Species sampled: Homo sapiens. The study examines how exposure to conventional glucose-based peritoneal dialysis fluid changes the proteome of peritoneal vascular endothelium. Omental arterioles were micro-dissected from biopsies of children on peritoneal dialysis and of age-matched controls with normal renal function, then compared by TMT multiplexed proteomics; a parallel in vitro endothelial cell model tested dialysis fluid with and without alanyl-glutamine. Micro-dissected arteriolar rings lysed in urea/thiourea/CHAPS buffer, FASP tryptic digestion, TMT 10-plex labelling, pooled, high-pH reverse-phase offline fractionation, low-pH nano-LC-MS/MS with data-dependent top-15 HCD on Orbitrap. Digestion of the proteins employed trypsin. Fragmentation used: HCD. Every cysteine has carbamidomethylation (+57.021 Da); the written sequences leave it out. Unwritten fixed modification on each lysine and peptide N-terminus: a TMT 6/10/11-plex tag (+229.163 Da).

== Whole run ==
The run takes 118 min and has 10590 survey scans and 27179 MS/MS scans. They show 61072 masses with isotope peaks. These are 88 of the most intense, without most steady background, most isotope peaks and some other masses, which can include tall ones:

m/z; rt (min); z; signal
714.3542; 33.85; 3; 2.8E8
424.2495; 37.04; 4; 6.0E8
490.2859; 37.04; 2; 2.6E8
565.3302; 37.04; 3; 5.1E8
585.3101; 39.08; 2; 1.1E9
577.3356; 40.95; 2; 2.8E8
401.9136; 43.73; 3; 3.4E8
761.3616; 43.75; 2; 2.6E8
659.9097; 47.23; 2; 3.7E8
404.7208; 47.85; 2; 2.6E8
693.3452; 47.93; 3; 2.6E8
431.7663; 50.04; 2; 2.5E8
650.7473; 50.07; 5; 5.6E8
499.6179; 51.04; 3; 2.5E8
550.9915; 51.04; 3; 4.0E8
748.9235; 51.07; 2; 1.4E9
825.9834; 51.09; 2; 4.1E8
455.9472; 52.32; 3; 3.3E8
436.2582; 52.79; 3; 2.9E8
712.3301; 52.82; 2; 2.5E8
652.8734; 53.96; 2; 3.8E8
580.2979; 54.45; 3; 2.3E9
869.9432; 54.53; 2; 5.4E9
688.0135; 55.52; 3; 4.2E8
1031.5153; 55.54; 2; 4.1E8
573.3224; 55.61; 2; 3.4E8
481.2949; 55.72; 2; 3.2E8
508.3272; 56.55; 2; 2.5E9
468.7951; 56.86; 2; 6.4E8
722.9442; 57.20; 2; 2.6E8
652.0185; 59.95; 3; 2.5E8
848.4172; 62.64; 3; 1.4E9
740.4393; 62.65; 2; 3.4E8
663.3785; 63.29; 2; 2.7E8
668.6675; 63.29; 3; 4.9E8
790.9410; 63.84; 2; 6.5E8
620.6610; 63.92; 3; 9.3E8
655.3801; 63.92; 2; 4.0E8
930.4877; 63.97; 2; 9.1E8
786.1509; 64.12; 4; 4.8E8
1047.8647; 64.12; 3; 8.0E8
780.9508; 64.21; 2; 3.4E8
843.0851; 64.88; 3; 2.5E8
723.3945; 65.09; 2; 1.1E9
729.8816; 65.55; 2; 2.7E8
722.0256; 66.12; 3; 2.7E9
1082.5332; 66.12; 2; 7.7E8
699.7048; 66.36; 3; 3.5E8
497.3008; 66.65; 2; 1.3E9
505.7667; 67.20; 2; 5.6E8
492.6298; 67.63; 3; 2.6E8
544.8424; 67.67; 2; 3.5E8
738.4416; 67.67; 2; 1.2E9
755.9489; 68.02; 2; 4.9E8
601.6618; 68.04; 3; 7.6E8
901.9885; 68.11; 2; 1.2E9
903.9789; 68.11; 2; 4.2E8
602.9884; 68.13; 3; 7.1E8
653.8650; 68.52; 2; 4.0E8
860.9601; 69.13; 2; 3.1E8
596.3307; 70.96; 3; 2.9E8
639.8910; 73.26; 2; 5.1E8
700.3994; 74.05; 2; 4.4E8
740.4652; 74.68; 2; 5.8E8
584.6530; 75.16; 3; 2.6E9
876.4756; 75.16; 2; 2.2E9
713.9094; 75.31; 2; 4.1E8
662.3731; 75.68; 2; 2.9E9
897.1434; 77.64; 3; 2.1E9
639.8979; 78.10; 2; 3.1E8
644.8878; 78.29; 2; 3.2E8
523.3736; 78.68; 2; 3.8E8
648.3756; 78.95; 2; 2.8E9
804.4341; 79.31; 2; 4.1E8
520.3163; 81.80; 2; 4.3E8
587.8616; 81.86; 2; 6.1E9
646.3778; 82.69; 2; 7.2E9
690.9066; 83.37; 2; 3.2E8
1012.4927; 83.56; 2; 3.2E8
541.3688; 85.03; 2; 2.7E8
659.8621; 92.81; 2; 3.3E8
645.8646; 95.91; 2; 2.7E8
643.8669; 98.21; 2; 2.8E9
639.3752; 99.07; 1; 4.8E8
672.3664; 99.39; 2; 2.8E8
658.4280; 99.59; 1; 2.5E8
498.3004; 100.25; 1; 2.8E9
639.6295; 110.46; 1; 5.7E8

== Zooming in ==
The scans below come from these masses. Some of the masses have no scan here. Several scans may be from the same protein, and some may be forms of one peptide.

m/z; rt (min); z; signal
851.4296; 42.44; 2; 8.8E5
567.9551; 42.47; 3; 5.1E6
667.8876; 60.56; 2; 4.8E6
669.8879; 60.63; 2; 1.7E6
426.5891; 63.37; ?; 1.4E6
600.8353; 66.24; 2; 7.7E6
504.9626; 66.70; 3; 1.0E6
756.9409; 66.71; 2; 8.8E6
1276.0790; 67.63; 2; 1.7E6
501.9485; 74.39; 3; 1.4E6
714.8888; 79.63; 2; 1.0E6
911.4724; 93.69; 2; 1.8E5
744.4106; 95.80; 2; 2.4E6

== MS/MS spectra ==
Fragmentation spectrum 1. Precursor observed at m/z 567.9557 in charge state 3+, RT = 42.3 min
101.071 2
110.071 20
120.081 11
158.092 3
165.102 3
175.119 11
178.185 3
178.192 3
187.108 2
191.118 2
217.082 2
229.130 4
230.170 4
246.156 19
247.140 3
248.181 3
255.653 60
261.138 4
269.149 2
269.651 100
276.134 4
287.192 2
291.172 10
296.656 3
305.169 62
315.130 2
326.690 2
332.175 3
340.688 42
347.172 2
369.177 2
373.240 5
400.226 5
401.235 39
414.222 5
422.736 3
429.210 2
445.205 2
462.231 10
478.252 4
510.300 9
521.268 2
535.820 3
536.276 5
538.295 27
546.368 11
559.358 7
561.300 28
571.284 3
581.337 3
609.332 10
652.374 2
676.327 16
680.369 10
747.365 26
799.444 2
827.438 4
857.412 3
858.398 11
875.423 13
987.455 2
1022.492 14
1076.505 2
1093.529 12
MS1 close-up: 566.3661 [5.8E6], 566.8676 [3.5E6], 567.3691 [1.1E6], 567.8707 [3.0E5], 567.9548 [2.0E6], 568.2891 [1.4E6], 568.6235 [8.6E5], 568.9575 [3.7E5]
Potential peptides:
1) GNHAAFQADVSEAR (99%)
From: (3R)-3-hydroxyacyl-CoA dehydrogenase (HSD17B8, Q92506)
Marked peaks:
269.651: b(3)^2
305.169: b(4)^2
340.688: b(5)^2
401.235: b(2)
561.300: y(5)
538.295: b(3)
747.365: y(7)
110.071: imm H
246.156: y(2)
676.327: y(6)
1022.492: y(9)
875.423: y(8)
1093.529: y(10)
120.081: imm F
175.119: y(1)
858.398: y(8)-NH3
680.369: b(5)
609.332: b(4)
462.231: y(4)
510.300: a(3)
373.240: a(2)
414.222: b(6)^2
276.134: int FQ
229.130: y(2)-NH3
261.138: b(3)-NH3^2
478.252: b(7)^2
230.170: cleaved tag
827.438: b(6)
581.337: a(4)
857.412: y(8)-H2O
158.092: y(1)-NH3
571.284: b(9)^2
296.656: b(4)-NH3^2
332.175: b(5)-NH3^2
799.444: a(6)
521.268: b(3)-NH3
347.172: int AFQ
315.130: int QAD
652.374: a(5)
217.082: int SE
1076.505: y(10)-NH3
287.192: b(1)
445.205: y(4)-NH3
101.071: imm Q
429.210: y(8)-H2O^2
187.108: int VS

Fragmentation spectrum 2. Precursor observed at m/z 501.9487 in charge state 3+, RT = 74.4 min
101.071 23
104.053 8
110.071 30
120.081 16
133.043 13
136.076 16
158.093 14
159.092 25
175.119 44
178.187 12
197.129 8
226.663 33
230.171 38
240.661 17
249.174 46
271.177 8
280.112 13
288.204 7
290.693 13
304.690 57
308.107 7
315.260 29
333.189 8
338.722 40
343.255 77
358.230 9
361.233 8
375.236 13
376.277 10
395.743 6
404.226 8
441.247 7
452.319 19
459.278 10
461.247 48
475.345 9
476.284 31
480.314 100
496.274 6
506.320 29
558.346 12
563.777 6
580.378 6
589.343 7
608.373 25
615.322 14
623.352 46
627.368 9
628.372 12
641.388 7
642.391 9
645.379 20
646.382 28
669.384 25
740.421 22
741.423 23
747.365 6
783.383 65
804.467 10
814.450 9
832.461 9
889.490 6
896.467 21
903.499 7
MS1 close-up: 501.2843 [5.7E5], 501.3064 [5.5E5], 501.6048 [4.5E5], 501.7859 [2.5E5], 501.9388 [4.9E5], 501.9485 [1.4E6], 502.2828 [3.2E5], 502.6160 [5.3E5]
Potential peptides:
1) IHQLCFTSLR (99%)
From: Microfibrillar-associated protein 5 (MFAP5, Q13361)
Marked peaks:
480.314: b(2)
343.255: b(1)
783.383: y(6)
304.690: b(3)^2
623.352: y(5)
175.119: y(1)
230.171: cleaved tag
476.284: y(4)
110.071: imm H
315.260: a(1)
608.373: b(3)
101.071: imm Q
896.467: y(7)
452.319: a(2)
240.661: b(2)^2
120.081: imm F
158.093: y(1)-NH3
133.043: imm C(cam)
375.236: y(3)
280.112: int CF-CO
271.177: y(2)-NH3
361.233: b(4)^2
308.107: int CF
441.247: b(5)^2
288.204: y(2)
580.378: a(3)
496.274: p-NH3^3

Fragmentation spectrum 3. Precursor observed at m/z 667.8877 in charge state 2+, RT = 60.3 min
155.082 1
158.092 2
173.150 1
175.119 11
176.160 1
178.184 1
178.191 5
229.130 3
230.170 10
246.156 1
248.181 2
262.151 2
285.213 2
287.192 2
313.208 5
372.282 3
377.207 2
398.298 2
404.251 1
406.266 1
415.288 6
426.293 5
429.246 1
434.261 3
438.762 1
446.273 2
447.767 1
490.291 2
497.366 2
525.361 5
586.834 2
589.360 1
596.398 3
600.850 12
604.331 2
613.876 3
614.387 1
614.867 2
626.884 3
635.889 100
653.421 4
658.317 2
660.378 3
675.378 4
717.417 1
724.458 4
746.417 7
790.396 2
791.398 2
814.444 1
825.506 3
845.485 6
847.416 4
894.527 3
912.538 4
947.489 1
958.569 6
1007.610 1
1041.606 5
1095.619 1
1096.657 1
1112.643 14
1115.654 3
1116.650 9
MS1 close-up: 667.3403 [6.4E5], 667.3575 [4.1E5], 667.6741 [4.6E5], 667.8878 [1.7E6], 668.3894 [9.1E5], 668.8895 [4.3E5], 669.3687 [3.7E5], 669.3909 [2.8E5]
Potential peptides:
1) M(ox)LVAGATSIAR (99%)
From: Vinculin (VCL, P18206)
Marked peaks:
635.889: p-CH4SO^2
175.119: y(1)
230.170: cleaved tag
746.417: y(8)
958.569: y(10)
845.485: y(9)
525.361: b(3)-CH4SO
426.293: b(2)-CH4SO
675.378: y(7)
912.538: b(8)-CH4SO
724.458: b(6)-CH4SO
653.421: b(5)-CH4SO
229.130: y(2)-NH3
596.398: b(4)-CH4SO
825.506: b(7)-CH4SO
377.207: b(1)
446.273: y(4)
158.092: y(1)-NH3
490.291: b(2)
246.156: y(2)
589.360: b(3)
1096.657: b(10)-CH4SO
717.417: b(5)
429.246: y(4)-NH3

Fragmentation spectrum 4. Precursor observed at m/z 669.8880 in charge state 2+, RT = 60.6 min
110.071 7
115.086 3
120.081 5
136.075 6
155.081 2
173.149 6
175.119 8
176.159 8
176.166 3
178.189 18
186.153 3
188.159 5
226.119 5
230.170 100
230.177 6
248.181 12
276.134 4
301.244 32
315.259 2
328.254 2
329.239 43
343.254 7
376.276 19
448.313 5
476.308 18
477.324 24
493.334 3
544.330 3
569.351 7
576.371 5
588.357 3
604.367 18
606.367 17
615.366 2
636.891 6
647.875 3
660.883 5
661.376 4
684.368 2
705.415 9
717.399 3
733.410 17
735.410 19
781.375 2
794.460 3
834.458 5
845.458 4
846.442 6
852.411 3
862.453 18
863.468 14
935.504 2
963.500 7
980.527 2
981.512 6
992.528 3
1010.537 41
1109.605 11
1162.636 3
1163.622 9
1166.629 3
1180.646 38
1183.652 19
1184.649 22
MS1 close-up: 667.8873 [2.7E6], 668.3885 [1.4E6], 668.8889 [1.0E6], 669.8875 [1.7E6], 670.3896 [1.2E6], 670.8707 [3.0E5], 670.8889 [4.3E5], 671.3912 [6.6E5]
Potential peptides:
1) VFQEETK (99%)
From: A-kinase anchor protein 12 (AKAP12, Q02952)
Marked peaks:
230.170: cleaved tag
329.239: b(1)
1010.537: y(6)
301.244: a(1)
477.324: y(2)
376.276: y(1)
735.410: y(4)
604.367: b(3)
476.308: b(2)
862.453: b(5)
606.367: y(3)
733.410: b(4)
863.468: y(5)
705.415: a(4)
963.500: b(6)
846.442: y(5)-NH3
576.371: a(3)
834.458: a(5)
660.883: p-H2O^2
120.081: imm F
448.313: a(2)
276.134: int FQ
661.376: p-NH3^2
845.458: y(5)-H2O
588.357: y(3)-H2O
992.528: y(6)-H2O
717.399: y(4)-H2O
935.504: a(6)

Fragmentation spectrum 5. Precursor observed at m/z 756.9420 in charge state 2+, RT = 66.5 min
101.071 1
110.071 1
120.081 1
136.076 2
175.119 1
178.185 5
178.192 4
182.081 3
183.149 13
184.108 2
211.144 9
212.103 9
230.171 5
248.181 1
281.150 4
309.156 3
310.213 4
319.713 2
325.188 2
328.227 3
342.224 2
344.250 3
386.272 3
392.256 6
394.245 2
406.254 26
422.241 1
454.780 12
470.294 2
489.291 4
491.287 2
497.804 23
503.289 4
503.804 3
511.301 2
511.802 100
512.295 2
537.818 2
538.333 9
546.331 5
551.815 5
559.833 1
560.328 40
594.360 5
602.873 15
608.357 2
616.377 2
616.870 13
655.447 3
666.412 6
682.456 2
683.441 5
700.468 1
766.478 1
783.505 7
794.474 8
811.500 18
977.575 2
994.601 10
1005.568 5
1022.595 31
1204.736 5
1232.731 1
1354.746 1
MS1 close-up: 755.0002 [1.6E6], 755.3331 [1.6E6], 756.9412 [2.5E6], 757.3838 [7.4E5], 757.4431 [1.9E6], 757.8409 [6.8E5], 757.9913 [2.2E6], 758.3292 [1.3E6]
Potential peptides:
1) RTPVQPNPIVY (99%)
From: NADH dehydrogenase [ubiquinone] 1 beta subcomplex subunit 10 (NDUFB10, O96000)
Marked peaks:
511.802: b(7)^2
560.328: b(8)^2
1022.595: b(7)
406.254: b(5)^2
811.500: b(5)
183.149: int PI-CO
616.870: b(9)^2
454.780: b(6)^2
994.601: a(7)
211.144: int PI
212.103: int PN
794.474: b(5)-NH3
783.505: a(5)
1005.568: b(7)-NH3
1204.736: a(9)
230.171: cleaved tag
683.441: b(4)
551.815: b(8)-NH3^2
503.289: b(7)-NH3^2
281.150: y(2)
310.213: int PIV
309.156: int PNP
386.272: b(1)
655.447: a(4)
182.081: y(1)
470.294: b(2)-NH3
136.076: imm Y
608.357: b(9)-NH3^2
184.108: int PN-CO
491.287: y(4)
325.188: int PVQ
422.241: int PVQP
101.071: imm Q
1232.731: b(9)

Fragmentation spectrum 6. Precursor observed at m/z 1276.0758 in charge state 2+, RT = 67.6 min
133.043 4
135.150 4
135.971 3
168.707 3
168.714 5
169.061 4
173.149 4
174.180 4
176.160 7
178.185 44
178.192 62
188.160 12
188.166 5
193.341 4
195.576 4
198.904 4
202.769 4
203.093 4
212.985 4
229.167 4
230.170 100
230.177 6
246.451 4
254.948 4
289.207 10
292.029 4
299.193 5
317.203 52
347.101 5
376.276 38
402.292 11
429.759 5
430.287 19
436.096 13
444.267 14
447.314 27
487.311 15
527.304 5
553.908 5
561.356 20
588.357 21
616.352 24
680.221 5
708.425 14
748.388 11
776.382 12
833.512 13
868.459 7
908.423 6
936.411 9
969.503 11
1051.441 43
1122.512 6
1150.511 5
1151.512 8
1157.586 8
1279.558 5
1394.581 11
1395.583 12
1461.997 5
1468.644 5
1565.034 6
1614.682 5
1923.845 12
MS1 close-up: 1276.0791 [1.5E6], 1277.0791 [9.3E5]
Potential peptides:
1) SLGECCDVEDSTTCFNAK (99%)
From: Vitamin D-binding protein (GC, P02774)
Marked peaks:
230.170: cleaved tag
317.203: b(1)
1051.441: b(7)
376.276: y(1)
447.314: y(2)
616.352: b(4)
588.357: a(4)
561.356: y(3)
430.287: b(2)
487.311: b(3)
708.425: y(4)
436.096: int CCD
776.382: b(5)
1395.583: b(10) iso1
402.292: a(2)
748.388: a(5)
1394.581: b(10)
969.503: y(6)
289.207: a(1)
936.411: b(6)
1157.586: y(8)
868.459: y(5)
1122.512: a(8)
908.423: a(6)
1150.511: b(8)
347.101: int GEC
1279.558: b(9)
133.043: imm C(cam)

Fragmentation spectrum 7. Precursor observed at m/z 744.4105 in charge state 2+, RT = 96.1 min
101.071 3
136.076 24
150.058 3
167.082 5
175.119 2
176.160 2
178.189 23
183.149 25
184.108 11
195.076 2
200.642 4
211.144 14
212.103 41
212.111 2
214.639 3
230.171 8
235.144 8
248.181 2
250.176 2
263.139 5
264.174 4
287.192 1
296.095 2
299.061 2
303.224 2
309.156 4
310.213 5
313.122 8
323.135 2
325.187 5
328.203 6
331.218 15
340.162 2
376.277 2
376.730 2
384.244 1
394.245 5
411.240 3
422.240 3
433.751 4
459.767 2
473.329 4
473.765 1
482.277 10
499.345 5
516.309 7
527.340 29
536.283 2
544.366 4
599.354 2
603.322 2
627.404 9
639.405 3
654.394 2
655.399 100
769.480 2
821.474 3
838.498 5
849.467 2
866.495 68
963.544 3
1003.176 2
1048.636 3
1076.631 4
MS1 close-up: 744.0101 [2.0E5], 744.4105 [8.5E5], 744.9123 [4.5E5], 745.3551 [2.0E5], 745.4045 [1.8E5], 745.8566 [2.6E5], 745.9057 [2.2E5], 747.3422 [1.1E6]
Potential peptides:
1) TPVQPNPIVYM (99%)
From: NADH dehydrogenase [ubiquinone] 1 beta subcomplex subunit 10 (NDUFB10, O96000)
Marked peaks:
655.399: b(4)
866.495: b(6)
212.103: int PN
527.340: b(3)
183.149: int PI-CO
136.076: imm Y
331.218: b(1)
211.144: int PI
184.108: int PN-CO
627.404: a(4)
313.122: y(2)
230.171: cleaved tag
235.144: int VY-CO
838.498: a(6)
325.187: int PVQ
310.213: int PIV
499.345: a(3)
263.139: int VY
1076.631: b(8)
309.156: int PNP
1048.636: a(8)
422.240: int PVQP
101.071: imm Q
150.058: y(1)
963.544: b(7)
849.467: b(6)-NH3
340.162: int QPN
303.224: a(1)
536.283: int PVQPN

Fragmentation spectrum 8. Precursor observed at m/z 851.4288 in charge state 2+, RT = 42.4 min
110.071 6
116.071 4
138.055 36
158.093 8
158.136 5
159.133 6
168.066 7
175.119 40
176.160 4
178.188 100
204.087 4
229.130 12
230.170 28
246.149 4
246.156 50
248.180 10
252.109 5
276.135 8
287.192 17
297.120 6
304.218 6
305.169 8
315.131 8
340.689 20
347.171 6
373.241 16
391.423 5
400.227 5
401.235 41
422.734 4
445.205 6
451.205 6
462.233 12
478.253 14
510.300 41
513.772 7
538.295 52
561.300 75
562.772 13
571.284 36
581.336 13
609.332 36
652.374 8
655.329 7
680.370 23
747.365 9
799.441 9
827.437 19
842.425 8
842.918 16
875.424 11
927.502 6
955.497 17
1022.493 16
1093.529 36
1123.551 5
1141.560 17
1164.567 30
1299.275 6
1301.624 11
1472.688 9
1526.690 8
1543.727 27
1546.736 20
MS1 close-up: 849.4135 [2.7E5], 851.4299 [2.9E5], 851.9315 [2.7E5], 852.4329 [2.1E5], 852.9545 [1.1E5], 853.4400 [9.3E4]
The same neutral mass as scan 1, in a different charge state and at about the same time. Shared peaks include scan 1's y(1), y(2), y(4), y(5), y(7), y(8), y(9) and y(10).
Potential peptides:
1) GNHAAFQADVSEAR (99%)
From: (3R)-3-hydroxyacyl-CoA dehydrogenase (HSD17B8, Q92506)
Marked peaks:
561.300: y(5)
538.295: b(3)
246.156: y(2)
510.300: a(3)
401.235: b(2)
175.119: y(1)
571.284: b(9)^2
609.332: b(4)
1093.529: y(10)
1164.567: y(11)
230.170: cleaved tag
680.370: b(5)
827.437: b(6)
955.497: b(7)
287.192: b(1)
1141.560: b(9)
373.241: a(2)
842.918: p-NH3^2
1022.493: y(9)
478.253: b(7)^2
562.772: b(9)-NH3^2
581.336: a(4)
229.130: y(2)-NH3
462.233: y(4)
875.424: y(8)
1301.624: y(12)
747.365: y(7)
799.441: a(6)
842.425: p-H2O^2
652.374: a(5)
158.093: y(1)-NH3
315.131: int QAD
276.135: int FQ
655.329: b(11)-H2O^2
513.772: b(8)^2
445.205: y(4)-NH3
927.502: a(7)
110.071: imm H
347.171: int AFQ
1123.551: b(9)-H2O
252.109: int NH

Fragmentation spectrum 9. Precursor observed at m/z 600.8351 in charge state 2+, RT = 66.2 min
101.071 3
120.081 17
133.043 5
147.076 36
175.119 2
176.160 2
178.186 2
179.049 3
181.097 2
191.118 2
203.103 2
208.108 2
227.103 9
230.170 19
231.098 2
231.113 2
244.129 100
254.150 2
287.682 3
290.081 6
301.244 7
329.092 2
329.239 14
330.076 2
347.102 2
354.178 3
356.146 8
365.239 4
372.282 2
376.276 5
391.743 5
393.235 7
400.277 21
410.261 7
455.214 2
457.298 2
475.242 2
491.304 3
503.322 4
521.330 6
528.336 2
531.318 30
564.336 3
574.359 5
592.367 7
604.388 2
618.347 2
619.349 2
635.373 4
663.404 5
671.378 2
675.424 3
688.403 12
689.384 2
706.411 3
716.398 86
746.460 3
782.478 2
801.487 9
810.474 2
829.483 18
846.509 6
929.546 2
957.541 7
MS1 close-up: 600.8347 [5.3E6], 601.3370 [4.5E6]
Potential peptides:
1) VAMANIQPQ (99%)
From: Vinculin (VCL, P18206)
Marked peaks:
244.129: y(2)
716.398: b(5)
147.076: y(1)
531.318: b(3)
400.277: b(2)
230.170: cleaved tag
829.483: b(6)
329.239: b(1)
688.403: a(5)
801.487: a(6)
227.103: y(2)-NH3
301.244: a(1)
957.541: b(7)
503.322: a(3)
101.071: imm Q
354.178: y(3)-H2O
929.546: a(7)
372.282: a(2)

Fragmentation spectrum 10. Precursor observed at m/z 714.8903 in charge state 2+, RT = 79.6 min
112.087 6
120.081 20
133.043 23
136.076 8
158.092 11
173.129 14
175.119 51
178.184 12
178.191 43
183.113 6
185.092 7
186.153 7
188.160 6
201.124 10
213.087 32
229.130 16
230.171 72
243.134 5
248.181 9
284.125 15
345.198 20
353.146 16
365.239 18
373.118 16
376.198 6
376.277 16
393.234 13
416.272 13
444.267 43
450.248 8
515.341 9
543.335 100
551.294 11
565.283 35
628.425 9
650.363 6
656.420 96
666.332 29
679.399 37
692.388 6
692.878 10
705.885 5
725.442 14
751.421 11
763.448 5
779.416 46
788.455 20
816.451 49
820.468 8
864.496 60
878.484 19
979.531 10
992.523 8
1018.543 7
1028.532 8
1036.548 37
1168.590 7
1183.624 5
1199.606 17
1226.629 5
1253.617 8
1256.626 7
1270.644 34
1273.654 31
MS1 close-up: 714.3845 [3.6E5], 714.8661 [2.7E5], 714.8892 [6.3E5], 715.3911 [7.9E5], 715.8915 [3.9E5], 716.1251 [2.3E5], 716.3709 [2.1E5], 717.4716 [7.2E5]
Potential peptides:
1) YGDTLVTGFAR (99%)
From: Methylcrotonoyl-CoA carboxylase beta chain, mitochondrial (MCCC2, Q9HCC0)
Marked peaks:
230.171: cleaved tag
864.496: y(8)
175.119: y(1)
779.416: b(5)
1036.548: b(8)
565.283: b(3)
666.332: b(4)
120.081: imm F
878.484: b(6)
365.239: a(1)
229.130: y(2)-NH3
393.234: b(1)
751.421: a(5)
551.294: y(5)
158.092: y(1)-NH3
979.531: b(7)
136.076: imm Y
1018.543: b(8)-H2O
650.363: y(6)
112.087: imm R-NH3
376.198: y(3)-NH3
705.885: p-H2O^2
763.448: y(7)
1183.624: b(9)

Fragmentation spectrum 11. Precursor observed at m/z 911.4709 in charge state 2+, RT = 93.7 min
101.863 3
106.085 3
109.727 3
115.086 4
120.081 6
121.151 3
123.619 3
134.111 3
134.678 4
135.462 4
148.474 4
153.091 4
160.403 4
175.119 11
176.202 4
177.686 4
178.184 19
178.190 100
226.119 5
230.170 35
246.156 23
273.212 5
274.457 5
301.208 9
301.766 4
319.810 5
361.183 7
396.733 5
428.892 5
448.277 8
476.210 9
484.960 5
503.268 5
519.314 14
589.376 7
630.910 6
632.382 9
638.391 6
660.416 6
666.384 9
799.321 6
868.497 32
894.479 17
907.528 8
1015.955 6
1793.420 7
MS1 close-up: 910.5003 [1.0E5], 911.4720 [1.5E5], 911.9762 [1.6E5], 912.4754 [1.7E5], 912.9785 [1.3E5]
Potential peptides:
1) AFAFIQVPQDDDAR (99%)
From: Staphylococcal nuclease domain-containing protein 1 (SND1, Q7KZF4)
Marked peaks:
230.170: cleaved tag
246.156: y(2)
519.314: b(3)
175.119: y(1)
301.208: b(1)
476.210: y(4)
666.384: b(4)
448.277: b(2)
907.528: b(6)
361.183: y(3)
638.391: a(4)
799.321: y(7)-NH3
120.081: imm F
273.212: a(1)

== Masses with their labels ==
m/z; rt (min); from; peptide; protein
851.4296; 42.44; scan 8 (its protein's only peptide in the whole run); GNHAAFQADVSEAR; HSD17B8 (rests on one peptide)
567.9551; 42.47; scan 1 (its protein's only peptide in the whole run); GNHAAFQADVSEAR; HSD17B8 (rests on one peptide)
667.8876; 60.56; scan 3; M(ox)LVAGATSIAR; VCL
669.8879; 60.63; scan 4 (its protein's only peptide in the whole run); VFQEETK; AKAP12 (rests on one peptide)
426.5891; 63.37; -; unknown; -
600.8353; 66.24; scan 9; VAMANIQPQ; VCL
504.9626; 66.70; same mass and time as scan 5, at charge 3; RTPVQPNPIVY; NDUFB10
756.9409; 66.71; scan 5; RTPVQPNPIVY; NDUFB10
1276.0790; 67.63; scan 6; SLGECCDVEDSTTCFNAK; GC
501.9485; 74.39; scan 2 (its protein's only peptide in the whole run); IHQLCFTSLR; MFAP5 (rests on one peptide)
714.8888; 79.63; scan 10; YGDTLVTGFAR; MCCC2
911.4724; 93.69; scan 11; AFAFIQVPQDDDAR; SND1
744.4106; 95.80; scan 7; TPVQPNPIVYM; NDUFB10

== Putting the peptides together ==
- Scans 3 and 9: 2 peptides of Vinculin (VCL, P18206). These scans cover residues 739-758 of its 1134 residues.
- Scans 5 and 7: 2 peptides of NADH dehydrogenase [ubiquinone] 1 beta subcomplex subunit 10 (NDUFB10, O96000). These scans cover residues 16-27 of its 172 residues.